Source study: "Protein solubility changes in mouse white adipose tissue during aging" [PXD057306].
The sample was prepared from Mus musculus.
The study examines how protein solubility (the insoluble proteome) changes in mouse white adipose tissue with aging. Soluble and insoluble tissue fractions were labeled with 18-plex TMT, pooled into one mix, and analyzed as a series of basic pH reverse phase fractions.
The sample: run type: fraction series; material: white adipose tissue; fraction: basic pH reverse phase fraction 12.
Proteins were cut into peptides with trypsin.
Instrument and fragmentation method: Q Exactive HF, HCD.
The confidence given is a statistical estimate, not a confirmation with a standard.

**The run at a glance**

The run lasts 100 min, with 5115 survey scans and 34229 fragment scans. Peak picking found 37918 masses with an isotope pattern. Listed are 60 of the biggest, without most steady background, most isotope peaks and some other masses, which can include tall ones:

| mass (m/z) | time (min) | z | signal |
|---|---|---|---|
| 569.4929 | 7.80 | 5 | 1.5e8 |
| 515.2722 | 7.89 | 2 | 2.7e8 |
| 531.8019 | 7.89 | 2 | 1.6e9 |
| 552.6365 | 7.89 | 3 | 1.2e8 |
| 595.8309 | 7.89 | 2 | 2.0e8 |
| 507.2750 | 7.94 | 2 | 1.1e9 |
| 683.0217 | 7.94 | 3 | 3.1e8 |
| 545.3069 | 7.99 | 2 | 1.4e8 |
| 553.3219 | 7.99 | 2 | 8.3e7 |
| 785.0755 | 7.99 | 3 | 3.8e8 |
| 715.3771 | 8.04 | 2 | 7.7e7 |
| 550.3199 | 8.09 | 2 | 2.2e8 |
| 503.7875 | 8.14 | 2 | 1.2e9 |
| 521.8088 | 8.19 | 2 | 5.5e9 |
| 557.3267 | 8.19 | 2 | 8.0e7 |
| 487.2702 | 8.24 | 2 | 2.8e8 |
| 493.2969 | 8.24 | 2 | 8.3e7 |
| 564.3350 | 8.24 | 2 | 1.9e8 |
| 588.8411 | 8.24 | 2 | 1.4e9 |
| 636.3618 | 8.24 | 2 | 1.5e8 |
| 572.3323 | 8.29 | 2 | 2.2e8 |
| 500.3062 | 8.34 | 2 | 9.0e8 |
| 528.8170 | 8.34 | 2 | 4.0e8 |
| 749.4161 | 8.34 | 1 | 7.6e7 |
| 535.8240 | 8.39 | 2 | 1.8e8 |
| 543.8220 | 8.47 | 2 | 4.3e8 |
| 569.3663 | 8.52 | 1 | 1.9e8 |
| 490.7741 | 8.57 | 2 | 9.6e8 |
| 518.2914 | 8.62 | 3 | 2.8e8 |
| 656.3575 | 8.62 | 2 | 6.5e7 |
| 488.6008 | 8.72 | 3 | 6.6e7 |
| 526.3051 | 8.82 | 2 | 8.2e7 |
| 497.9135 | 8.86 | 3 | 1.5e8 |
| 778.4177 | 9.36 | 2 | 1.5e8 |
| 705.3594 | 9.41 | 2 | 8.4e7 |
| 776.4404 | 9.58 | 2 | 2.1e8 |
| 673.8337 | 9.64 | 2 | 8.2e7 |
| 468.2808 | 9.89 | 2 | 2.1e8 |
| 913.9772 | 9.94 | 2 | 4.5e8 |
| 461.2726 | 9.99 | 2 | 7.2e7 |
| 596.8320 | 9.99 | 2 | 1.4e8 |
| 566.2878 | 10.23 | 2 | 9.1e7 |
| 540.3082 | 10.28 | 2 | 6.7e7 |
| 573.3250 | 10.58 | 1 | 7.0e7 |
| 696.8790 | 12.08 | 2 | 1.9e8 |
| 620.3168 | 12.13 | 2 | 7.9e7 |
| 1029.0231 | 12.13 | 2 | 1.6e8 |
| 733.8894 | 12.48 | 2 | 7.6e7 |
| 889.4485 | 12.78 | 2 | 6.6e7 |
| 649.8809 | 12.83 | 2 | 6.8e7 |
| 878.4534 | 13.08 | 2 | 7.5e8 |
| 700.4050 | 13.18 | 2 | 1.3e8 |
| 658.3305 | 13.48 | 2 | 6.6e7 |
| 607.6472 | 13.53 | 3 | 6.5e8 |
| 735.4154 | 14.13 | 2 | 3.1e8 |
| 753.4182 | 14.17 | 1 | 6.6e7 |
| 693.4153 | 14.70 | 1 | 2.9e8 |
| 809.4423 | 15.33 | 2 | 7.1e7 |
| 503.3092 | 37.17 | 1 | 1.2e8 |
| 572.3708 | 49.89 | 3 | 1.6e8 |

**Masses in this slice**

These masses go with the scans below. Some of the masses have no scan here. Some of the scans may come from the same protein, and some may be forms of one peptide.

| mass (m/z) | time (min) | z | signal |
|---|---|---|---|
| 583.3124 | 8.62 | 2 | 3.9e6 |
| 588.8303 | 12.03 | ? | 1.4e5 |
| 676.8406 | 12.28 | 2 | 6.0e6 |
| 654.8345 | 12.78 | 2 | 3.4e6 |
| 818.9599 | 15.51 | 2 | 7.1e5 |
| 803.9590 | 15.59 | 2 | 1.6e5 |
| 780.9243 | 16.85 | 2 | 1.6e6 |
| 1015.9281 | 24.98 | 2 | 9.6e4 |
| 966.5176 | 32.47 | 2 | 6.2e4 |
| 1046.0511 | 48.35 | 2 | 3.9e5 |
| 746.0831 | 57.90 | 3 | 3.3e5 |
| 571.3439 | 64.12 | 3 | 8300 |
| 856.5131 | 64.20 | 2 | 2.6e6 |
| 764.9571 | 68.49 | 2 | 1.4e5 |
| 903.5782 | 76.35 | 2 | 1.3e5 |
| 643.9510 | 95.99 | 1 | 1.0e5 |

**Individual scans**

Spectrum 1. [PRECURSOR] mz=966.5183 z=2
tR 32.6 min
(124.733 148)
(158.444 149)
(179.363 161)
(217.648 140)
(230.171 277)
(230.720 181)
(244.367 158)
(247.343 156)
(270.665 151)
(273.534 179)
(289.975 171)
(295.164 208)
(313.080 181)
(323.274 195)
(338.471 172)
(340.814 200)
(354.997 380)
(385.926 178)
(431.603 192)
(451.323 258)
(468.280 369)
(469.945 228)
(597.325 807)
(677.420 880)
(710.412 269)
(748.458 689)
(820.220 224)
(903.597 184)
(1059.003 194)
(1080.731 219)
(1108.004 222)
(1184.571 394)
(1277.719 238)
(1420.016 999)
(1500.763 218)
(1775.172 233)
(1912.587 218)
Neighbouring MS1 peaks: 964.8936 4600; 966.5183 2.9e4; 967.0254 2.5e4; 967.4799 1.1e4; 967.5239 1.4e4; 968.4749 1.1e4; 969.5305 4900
Peak annotations: 451.32 is y1; 677.42 is y3; 748.46 is y4; 468.28 is b1; 597.33 is b2; 710.41 is b3; 1184.57 is b7
Ranked matches:
  [+304.2071]-YEITEEDAPEK[+304.2071]	high, 99%
Source protein: Phosphorylated adapter RNA export protein (Phax, Q9JJT9)

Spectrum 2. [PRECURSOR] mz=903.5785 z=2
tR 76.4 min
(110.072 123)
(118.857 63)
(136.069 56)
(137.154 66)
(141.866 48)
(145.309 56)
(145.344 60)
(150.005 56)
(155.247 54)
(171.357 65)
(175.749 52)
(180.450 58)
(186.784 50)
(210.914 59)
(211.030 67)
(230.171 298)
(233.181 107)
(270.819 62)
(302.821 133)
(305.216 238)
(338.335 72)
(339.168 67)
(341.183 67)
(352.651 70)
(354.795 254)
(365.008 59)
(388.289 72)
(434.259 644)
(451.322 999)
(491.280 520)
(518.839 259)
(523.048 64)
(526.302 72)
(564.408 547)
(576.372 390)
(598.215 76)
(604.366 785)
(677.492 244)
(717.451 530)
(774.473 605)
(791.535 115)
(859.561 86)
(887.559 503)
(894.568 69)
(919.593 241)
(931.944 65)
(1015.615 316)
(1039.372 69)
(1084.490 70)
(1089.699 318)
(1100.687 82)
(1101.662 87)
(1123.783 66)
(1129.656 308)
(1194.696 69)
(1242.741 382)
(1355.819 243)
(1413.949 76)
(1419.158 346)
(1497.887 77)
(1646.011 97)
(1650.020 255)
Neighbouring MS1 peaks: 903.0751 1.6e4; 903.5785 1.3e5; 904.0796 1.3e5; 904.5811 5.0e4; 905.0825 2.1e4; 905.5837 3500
Peak annotations: 451.32 is y1; 564.41 is y2; 677.49 is y3; 791.54 is y4; 919.59 is y5; 1089.70 is y7; 434.26 is b1; 491.28 is b2; 604.37 is b3; 717.45 is b4; 774.47 is b5; 887.56 is b6; 1015.62 is b7; 1129.66 is b8; 1242.74 is b9; 1355.82 is b10; 576.37 is a3; 859.56 is a6; 1101.66 is a8; 894.57 is precursor-H2O++; 305.22 is cleaved tag
Ranked matches:
  [+304.2071]-EGLLGLQNLLK[+304.2071]	high, 99%
Source protein: CLIP-associating protein 2 (Clasp2, Q8BRT1) (or a close relative)

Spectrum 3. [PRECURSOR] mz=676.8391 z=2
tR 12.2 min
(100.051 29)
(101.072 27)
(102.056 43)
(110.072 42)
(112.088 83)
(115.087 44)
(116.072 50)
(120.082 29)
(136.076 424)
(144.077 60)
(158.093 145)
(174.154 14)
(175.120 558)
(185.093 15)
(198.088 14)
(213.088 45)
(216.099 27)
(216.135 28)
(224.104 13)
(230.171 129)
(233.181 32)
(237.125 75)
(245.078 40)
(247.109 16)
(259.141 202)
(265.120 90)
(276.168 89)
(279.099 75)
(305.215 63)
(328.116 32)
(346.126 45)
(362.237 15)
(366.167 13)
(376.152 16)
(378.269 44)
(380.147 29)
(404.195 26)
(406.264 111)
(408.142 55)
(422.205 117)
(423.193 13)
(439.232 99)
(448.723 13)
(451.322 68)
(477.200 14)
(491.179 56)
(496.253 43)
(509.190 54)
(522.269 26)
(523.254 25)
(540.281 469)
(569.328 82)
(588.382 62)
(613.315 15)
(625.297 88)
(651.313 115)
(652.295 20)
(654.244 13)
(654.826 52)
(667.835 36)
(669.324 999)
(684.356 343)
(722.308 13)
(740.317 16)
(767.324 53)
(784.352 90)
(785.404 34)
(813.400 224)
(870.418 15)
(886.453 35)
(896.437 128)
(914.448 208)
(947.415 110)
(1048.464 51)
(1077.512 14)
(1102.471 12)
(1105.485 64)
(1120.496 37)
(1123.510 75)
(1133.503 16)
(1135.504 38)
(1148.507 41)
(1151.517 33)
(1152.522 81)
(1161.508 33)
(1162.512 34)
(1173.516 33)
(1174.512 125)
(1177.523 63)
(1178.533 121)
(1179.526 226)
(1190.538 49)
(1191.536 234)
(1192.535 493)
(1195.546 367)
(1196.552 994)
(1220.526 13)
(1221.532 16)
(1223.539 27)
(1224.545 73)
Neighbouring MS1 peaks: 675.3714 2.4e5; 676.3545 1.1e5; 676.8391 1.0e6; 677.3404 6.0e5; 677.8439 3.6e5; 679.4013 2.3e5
Peak annotations: 175.12 is y1; 276.17 is y2; 439.23 is y3; 540.28 is y4; 669.32 is y5; 784.35 is y6; 947.42 is y7; 406.26 is b1; 569.33 is b2; 684.36 is b3; 813.40 is b4; 914.45 is b5; 1077.51 is b6; 158.09 is y1-NH3; 259.14 is y2-NH3; 422.21 is y3-NH3; 522.27 is y4-H2O; 523.25 is y4-NH3; 651.31 is y5-H2O; 652.30 is y5-NH3; 767.32 is y6-NH3; 896.44 is b5-H2O; 378.27 is a1; 785.40 is a4; 886.45 is a5; 667.84 is precursor-H2O++; 237.13 is internal TY-CO; 245.08 is internal DE; 247.11 is internal TY-H2O; 265.12 is internal TY; 279.10 is internal YD; 328.12 is internal DET-H2O; 346.13 is internal DET; 366.17 is internal TYT; 408.14 is internal YDE; 509.19 is internal YDET; 102.06 is imm E; 112.09 is imm R-NH3; 136.08 is imm Y; 305.22 is cleaved tag
Ranked matches:
  [+304.2071]-TYDETYTR	high, 99%
Source protein: Protein phosphatase 1 regulatory subunit 12A (Ppp1r12a, Q9DBR7)

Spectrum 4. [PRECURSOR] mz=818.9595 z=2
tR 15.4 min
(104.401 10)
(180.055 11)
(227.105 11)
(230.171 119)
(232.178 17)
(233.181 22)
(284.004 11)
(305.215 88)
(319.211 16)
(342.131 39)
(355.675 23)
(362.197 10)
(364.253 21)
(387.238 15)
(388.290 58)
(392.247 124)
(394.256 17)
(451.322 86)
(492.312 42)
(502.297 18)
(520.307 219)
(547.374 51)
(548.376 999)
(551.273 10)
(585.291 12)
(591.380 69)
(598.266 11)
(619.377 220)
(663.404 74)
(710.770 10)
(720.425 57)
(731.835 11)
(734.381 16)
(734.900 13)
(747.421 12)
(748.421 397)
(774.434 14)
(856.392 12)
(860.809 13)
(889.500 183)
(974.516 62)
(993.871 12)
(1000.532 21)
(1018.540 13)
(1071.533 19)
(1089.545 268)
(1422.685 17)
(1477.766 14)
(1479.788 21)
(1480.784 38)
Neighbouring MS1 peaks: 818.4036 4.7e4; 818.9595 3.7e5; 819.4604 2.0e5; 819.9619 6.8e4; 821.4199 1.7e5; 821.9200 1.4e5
Peak annotations: 451.32 is y1; 548.38 is y2; 663.40 is y3; 889.50 is y5; 1018.54 is y6; 392.25 is b1; 520.31 is b2; 619.38 is b3; 748.42 is b4; 974.52 is b6; 1089.55 is b7; 774.43 is y4-H2O; 1000.53 is y6-H2O; 502.30 is b2-H2O; 1071.53 is b7-H2O; 364.25 is a1; 492.31 is a2; 591.38 is a3; 720.43 is a4; 227.11 is internal EP; 342.13 is internal PED; 305.22 is cleaved tag
Ranked matches:
  [+304.2071]-SQVEPEDPK[+304.2071]	high, 99%
Source protein: Opioid growth factor receptor (Ogfr, Q99PG2)

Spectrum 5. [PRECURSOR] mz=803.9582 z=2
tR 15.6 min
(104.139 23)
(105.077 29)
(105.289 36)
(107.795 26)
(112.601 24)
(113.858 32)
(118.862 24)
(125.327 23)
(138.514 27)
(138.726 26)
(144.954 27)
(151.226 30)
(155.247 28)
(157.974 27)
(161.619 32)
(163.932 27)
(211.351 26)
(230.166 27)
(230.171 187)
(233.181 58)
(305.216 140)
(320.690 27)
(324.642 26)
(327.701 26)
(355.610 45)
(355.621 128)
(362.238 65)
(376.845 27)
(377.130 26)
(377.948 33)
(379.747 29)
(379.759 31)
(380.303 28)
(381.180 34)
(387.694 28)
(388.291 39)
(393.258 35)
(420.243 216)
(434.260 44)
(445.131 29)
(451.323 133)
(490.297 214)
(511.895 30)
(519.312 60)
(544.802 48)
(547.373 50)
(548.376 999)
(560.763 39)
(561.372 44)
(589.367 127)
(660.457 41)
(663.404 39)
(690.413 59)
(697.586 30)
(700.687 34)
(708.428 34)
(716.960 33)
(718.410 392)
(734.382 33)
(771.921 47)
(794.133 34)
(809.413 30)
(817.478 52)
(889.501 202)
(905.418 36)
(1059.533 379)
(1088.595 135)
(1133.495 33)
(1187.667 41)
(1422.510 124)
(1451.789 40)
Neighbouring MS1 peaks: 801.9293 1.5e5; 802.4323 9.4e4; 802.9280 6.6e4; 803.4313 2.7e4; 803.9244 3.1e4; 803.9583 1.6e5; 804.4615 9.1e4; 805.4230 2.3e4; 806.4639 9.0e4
Peak annotations: 451.32 is y1; 548.38 is y2; 663.40 is y3; 889.50 is y5; 362.24 is b1; 490.30 is b2; 589.37 is b3; 718.41 is b4; 1059.53 is b7; 561.37 is a3; 690.41 is a4; 305.22 is cleaved tag
Ranked matches:
  [+304.2071]-GQVEPEDPK[+304.2071]	high, 99%
Source protein: Opioid growth factor receptor (Ogfr, Q99PG2)

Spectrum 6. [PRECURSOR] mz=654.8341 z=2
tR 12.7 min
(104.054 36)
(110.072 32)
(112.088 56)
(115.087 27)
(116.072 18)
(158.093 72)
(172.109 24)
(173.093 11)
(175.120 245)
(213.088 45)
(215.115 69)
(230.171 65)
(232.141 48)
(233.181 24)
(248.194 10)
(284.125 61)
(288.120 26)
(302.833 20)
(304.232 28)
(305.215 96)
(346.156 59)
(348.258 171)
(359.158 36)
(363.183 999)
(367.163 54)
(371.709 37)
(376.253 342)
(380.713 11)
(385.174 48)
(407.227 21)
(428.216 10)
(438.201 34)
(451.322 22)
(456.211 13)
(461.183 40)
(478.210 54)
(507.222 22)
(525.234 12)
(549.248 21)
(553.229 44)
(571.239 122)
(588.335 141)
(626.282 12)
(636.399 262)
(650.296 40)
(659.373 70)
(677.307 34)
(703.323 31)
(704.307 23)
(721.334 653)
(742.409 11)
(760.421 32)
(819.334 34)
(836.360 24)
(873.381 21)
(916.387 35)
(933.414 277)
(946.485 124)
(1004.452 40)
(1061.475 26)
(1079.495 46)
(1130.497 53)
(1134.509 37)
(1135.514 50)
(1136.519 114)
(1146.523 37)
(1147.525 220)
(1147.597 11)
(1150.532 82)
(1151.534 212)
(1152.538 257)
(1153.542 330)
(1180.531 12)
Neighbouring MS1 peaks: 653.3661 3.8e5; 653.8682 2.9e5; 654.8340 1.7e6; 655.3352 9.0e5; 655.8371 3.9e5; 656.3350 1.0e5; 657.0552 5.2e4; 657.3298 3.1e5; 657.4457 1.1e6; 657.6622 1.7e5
Peak annotations: 175.12 is y1; 232.14 is y2; 363.18 is y3; 478.21 is y4; 549.25 is y5; 650.30 is y6; 721.33 is y7; 836.36 is y8; 933.41 is y9; 376.25 is b1; 588.34 is b3; 659.37 is b4; 760.42 is b5; 946.49 is b7; 158.09 is y1-NH3; 215.12 is y2-NH3; 346.16 is y3-NH3; 461.18 is y4-NH3; 703.32 is y7-H2O; 704.31 is y7-NH3; 819.33 is y8-NH3; 916.39 is y9-NH3; 742.41 is b5-H2O; 348.26 is a1; 173.09 is internal AT; 213.09 is internal PD; 284.13 is internal PDA; 288.12 is internal DAT; 359.16 is internal DATA; 385.17 is internal PDAT; 456.21 is internal PDATA; 571.24 is internal PDATAD; 104.05 is imm M; 112.09 is imm R-NH3; 305.22 is cleaved tag
Ranked matches:
  [+304.2071]-APDATADMGR	high, 99%
Source protein: Alpha-mannosidase 2C1 (Man2c1, Q91W89)

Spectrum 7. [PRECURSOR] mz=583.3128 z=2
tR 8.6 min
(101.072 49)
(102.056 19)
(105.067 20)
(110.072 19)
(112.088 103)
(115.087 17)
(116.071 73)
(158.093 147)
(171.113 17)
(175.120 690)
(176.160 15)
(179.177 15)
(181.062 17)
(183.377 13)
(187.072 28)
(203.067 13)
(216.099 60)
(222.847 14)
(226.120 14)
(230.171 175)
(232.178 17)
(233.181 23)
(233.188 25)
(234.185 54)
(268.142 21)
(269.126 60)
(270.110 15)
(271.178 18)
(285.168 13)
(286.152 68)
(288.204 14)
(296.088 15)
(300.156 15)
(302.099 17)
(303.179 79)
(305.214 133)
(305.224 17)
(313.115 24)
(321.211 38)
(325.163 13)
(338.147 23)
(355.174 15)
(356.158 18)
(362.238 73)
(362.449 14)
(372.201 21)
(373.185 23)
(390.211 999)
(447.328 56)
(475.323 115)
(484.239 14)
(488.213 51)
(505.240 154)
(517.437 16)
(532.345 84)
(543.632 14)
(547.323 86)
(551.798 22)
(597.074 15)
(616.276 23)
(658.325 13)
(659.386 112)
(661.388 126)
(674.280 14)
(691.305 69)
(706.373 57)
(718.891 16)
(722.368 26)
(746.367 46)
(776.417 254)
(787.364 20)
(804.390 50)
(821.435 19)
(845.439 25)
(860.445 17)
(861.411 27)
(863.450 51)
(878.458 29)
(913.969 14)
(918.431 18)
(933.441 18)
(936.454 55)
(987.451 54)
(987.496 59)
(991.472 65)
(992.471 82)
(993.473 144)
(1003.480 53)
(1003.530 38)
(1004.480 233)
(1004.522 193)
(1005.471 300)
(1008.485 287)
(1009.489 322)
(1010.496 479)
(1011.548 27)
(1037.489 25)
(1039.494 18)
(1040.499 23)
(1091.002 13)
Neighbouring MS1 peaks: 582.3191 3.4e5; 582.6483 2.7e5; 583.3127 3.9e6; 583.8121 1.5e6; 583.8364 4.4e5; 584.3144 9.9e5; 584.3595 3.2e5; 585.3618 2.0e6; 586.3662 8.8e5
Peak annotations: 175.12 is y1; 303.18 is y2; 390.21 is y3; 505.24 is y4; 691.31 is y6; 804.39 is y7; 362.24 is b1; 475.32 is b2; 532.35 is b3; 661.39 is b4; 776.42 is b5; 863.45 is b6; 158.09 is y1-NH3; 285.17 is y2-H2O; 286.15 is y2-NH3; 372.20 is y3-H2O; 373.19 is y3-NH3; 488.21 is y4-NH3; 616.28 is y5-H2O; 674.28 is y6-NH3; 787.36 is y7-NH3; 845.44 is b6-H2O; 447.33 is a2; 171.11 is internal LG; 187.07 is internal GE; 203.07 is internal DS; 216.10 is internal SQ; 300.16 is internal LGE; 302.10 is internal GED; 101.07 is imm Q; 102.06 is imm E; 112.09 is imm R-NH3; 305.21 is cleaved tag
Ranked matches:
  [+304.2071]-GLGEDSQR	high, 99%
Source protein: Alpha-mannosidase 2C1 (Man2c1, Q91W89)

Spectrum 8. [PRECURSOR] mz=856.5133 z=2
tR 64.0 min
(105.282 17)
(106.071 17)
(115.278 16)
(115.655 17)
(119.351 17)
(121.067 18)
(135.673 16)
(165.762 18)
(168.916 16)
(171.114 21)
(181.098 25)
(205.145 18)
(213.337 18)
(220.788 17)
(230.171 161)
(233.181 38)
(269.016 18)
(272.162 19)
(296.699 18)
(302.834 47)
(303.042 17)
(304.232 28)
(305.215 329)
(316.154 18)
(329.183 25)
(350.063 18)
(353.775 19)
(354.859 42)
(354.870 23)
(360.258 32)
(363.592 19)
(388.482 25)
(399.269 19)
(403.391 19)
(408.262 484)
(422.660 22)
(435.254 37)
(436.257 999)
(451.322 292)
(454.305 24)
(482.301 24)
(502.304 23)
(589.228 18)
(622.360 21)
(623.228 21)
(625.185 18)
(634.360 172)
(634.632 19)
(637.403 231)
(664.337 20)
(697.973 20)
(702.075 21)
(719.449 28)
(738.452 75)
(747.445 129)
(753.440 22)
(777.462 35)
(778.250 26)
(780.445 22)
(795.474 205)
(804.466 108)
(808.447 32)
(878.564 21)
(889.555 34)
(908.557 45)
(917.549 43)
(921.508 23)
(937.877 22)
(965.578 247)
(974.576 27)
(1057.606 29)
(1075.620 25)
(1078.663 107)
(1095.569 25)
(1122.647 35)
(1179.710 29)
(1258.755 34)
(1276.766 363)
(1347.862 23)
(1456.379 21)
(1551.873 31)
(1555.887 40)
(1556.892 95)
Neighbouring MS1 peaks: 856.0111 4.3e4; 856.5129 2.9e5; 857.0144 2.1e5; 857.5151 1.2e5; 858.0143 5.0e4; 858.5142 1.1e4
Peak annotations: 451.32 is y1; 637.40 is y2; 738.45 is y3; 795.47 is y4; 908.56 is y5; 965.58 is y6; 1078.66 is y7; 1179.71 is y8; 1276.77 is y9; 436.26 is b1; 634.36 is b3; 747.45 is b4; 804.47 is b5; 917.55 is b6; 974.58 is b7; 1075.62 is b8; 777.46 is y4-H2O; 1258.76 is y9-H2O; 1057.61 is b8-H2O; 408.26 is a1; 719.45 is a4; 889.56 is a6; 171.11 is internal LG; 272.16 is internal TLG; 329.18 is internal GLGT; 482.30 is internal PTLGL; 305.22 is cleaved tag
Ranked matches:
  [+304.2071]-MPTLGLGTWK[+304.2071]	high, 99%
Source protein: Aldo-keto reductase family 1 member B1 (Akr1b1, P45376)

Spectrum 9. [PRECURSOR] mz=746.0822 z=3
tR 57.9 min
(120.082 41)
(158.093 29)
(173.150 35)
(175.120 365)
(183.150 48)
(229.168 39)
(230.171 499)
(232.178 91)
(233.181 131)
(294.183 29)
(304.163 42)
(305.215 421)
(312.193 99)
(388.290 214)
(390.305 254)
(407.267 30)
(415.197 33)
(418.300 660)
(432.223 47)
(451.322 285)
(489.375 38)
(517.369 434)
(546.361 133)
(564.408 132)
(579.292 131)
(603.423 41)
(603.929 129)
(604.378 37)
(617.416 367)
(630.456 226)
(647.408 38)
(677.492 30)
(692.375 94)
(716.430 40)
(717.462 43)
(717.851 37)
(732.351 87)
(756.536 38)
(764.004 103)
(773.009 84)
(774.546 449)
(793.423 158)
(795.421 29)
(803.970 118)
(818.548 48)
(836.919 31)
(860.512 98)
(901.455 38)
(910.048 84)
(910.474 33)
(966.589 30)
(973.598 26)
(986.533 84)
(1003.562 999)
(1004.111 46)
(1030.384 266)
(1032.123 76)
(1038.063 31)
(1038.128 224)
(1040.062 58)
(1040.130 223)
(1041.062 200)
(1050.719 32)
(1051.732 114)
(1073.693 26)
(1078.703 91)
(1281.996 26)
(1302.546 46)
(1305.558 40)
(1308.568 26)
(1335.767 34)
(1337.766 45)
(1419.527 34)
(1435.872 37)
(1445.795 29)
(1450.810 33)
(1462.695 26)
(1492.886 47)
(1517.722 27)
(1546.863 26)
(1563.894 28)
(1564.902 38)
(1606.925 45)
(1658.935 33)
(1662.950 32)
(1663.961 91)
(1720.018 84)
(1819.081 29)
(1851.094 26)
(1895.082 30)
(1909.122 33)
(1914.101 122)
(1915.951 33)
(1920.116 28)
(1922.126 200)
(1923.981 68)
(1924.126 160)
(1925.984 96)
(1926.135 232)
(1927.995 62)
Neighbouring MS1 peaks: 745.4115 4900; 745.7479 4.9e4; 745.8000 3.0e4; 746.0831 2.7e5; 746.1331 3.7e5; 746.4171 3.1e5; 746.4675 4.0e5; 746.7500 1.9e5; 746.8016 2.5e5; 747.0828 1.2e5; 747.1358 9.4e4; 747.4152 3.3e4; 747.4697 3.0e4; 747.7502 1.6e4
Peak annotations: 451.32 is y1; 564.41 is y2; 1606.93 is y11; 803.97 is y11++; 1720.02 is y12; 860.51 is y12++; 1819.08 is y13; 910.05 is y13++; 966.59 is y14++; 305.22 is cleaved tag
Ranked matches:
  [+42.0106]-M[+15.9949]DLVIQDWTINITALK[+304.2071]	fairly high, 90%
Source protein: Mas-related G-protein coupled receptor member B1 (Mrgprb1, Q3UG61)
Further peaks fit a co-eluting peptide: [+304.2071]-LVINGK[+304.2071]PITIFQER, charge 3, m/z 746.13; its peaks: 175.12 is y1; 304.16 is y2; 432.22 is y3; 517.37 is b2; 579.29 is y4; 630.46 is b3; 692.38 is y5; 793.42 is y6; 1003.56 is y8; 1435.87 is y9

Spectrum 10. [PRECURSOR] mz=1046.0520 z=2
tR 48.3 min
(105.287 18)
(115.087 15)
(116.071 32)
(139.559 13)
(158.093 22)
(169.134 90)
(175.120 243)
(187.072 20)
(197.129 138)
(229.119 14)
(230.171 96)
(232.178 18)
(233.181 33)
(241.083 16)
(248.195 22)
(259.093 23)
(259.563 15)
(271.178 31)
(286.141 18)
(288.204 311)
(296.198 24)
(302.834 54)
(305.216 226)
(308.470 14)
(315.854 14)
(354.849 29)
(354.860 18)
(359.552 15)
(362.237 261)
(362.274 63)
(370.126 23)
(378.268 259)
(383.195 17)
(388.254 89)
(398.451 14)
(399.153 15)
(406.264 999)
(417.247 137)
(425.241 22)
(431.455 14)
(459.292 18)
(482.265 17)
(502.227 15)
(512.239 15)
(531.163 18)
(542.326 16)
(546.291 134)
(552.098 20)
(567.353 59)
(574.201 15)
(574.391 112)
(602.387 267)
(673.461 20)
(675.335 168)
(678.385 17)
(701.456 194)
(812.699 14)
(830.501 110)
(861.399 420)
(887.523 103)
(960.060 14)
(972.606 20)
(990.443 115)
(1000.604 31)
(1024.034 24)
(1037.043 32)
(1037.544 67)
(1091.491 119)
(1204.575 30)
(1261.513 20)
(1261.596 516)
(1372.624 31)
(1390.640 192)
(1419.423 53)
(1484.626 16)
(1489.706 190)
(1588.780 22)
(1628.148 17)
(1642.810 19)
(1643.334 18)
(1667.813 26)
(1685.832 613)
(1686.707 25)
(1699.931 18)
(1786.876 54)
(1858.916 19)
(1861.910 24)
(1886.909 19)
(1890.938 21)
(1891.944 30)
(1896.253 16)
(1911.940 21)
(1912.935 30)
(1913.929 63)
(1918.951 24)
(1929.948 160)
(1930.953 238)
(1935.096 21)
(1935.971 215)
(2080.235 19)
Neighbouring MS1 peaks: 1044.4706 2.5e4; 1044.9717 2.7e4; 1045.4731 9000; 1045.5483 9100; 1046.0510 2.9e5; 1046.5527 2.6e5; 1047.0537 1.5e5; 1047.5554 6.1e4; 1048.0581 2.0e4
Peak annotations: 175.12 is y1; 288.20 is y2; 417.25 is y3; 546.29 is y4; 675.34 is y5; 861.40 is y7; 990.44 is y8; 1091.49 is y9; 1204.58 is y10; 1261.60 is y11; 1390.64 is y12; 1489.71 is y13; 1588.78 is y14; 1685.83 is y15; 406.26 is b1; 602.39 is b3; 701.46 is b4; 830.50 is b5; 887.52 is b6; 1000.60 is b7; 158.09 is y1-NH3; 271.18 is y2-NH3; 1372.62 is y12-H2O; 1667.81 is y15-H2O; 378.27 is a1; 574.39 is a3; 673.46 is a4; 972.61 is a7; 1037.04 is precursor-H2O++; 1037.54 is precursor-NH3++; 169.13 is internal PV-CO; 187.07 is internal EG; 197.13 is internal PV; 229.12 is internal VE; 241.08 is internal EE-H2O; 259.09 is internal EE; 286.14 is internal VEG; 296.20 is internal PVV; 425.24 is internal PVVE; 482.27 is internal PVVEG; 305.22 is cleaved tag
Ranked matches:
  [+304.2071]-TPVVEGLTEGEEEELR	high, 99%
Source protein: Tumor protein D54 (Tpd52l2, Q9CYZ2)

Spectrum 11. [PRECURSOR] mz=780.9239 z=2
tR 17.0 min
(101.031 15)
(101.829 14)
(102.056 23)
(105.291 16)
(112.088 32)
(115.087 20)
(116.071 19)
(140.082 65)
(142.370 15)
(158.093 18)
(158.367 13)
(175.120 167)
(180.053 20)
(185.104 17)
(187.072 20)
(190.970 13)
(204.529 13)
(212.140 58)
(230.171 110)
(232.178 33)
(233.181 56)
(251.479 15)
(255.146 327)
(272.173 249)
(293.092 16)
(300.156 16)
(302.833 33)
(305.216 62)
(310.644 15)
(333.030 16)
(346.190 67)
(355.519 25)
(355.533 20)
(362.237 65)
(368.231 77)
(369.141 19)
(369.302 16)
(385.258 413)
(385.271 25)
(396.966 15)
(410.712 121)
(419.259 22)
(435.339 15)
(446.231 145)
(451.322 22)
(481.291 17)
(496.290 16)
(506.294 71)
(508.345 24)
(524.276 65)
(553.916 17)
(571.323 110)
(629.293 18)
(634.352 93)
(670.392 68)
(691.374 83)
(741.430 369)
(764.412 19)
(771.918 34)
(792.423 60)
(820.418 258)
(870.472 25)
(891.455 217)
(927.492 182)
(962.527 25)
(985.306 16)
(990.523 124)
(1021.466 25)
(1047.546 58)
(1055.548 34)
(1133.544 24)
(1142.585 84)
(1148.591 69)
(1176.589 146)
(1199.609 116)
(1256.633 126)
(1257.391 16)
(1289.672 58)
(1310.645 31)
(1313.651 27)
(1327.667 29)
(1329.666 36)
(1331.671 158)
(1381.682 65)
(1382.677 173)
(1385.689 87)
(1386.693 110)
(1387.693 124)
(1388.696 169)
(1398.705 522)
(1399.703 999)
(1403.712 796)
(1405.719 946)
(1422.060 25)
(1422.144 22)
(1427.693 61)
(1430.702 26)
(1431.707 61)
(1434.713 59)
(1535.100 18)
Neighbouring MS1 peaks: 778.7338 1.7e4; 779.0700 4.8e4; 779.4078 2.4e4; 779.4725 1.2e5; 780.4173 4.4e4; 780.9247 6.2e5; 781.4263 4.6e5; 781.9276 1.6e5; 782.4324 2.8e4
Peak annotations: 175.12 is y1; 272.17 is y2; 385.26 is y3; 571.32 is y5; 670.39 is y6; 741.43 is y7; 870.47 is y8; 927.49 is y9; 1055.55 is y10; 1142.59 is y11; 1199.61 is y12; 362.24 is b1; 419.26 is b2; 506.29 is b3; 634.35 is b4; 691.37 is b5; 820.42 is b6; 891.46 is b7; 990.52 is b8; 1047.55 is b9; 1176.59 is b10; 1289.67 is b11; 158.09 is y1-NH3; 255.15 is y2-NH3; 368.23 is y3-NH3; 496.29 is y4-H2O; 792.42 is a6; 962.53 is a8; 1148.59 is a10; 771.92 is precursor-H2O++; 300.16 is internal EAV; 102.06 is imm E; 112.09 is imm R-NH3; 305.22 is cleaved tag
Ranked matches:
  [+304.2071]-GGSQGEAVGELPR	high, 99%
Source protein: 2',3'-cyclic-nucleotide 3'-phosphodiesterase (Cnp, P16330)

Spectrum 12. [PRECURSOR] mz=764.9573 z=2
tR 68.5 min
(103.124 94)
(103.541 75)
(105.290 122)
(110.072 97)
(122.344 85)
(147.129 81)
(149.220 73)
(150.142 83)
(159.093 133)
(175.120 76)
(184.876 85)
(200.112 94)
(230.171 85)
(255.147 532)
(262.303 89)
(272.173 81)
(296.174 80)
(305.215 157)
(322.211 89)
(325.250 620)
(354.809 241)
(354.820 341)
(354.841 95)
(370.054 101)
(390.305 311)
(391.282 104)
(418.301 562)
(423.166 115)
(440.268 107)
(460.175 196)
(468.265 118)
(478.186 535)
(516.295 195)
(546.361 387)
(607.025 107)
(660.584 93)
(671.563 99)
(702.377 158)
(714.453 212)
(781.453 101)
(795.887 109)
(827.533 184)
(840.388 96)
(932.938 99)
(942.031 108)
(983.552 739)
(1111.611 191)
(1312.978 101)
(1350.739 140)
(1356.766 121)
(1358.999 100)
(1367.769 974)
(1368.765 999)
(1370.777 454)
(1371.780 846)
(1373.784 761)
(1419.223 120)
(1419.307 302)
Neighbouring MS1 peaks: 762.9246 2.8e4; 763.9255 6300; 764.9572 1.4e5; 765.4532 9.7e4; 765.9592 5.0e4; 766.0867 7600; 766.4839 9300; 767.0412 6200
Peak annotations: 175.12 is y1; 272.17 is y2; 516.30 is y4; 702.38 is y5; 983.55 is y8; 1111.61 is y9; 418.30 is b1; 546.36 is b2; 714.45 is b4; 827.53 is b5; 255.15 is y2-NH3; 390.31 is a1; 468.27 is internal PALW; 159.09 is imm W; 305.22 is cleaved tag
Ranked matches:
  [+304.2071]-LQPALWPFPR	high, 99%
Source protein: Beta-hexosaminidase subunit beta (Hexb, P20060)

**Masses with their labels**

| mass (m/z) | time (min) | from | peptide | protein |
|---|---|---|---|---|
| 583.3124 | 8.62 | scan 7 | [+304.2071]-GLGEDSQR | Man2c1 |
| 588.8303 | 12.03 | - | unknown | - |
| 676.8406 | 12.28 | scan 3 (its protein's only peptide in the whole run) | [+304.2071]-TYDETYTR | Ppp1r12a (rests on one peptide) |
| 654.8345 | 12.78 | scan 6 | [+304.2071]-APDATADMGR | Man2c1 |
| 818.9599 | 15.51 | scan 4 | [+304.2071]-SQVEPEDPK[+304.2071] | Ogfr |
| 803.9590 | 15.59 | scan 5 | [+304.2071]-GQVEPEDPK[+304.2071] | Ogfr |
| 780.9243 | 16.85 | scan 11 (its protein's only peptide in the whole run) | [+304.2071]-GGSQGEAVGELPR | Cnp (rests on one peptide) |
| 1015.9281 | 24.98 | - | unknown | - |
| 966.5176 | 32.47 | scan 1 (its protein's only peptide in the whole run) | [+304.2071]-YEITEEDAPEK[+304.2071] | Phax (rests on one peptide) |
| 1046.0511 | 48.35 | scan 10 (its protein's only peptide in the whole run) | [+304.2071]-TPVVEGLTEGEEEELR | Tpd52l2 (rests on one peptide) |
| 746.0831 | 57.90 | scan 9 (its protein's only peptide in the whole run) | [+42.0106]-M[+15.9949]DLVIQDWTINITALK[+304.2071] | Mrgprb1 (rests on one peptide) |
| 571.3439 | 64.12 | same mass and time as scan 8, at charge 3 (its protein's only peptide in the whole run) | [+304.2071]-MPTLGLGTWK[+304.2071] | Akr1b1 (rests on one peptide) |
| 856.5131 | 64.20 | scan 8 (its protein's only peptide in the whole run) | [+304.2071]-MPTLGLGTWK[+304.2071] | Akr1b1 (rests on one peptide) |
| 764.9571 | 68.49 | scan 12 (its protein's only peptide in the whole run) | [+304.2071]-LQPALWPFPR | Hexb (rests on one peptide) |
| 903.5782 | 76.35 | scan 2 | [+304.2071]-EGLLGLQNLLK[+304.2071] | Clasp2 (or a close relative) |
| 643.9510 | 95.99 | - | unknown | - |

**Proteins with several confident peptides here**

- Scans 4 and 5: 2 peptides of Opioid growth factor receptor (Ogfr, Q99PG2). These scans cover residues 509-517 and 554-562 of its 633 residues.
- Scans 6 and 7: 2 peptides of Alpha-mannosidase 2C1 (Man2c1, Q91W89). These scans cover residues 200-207 and 891-900 of its 1039 residues.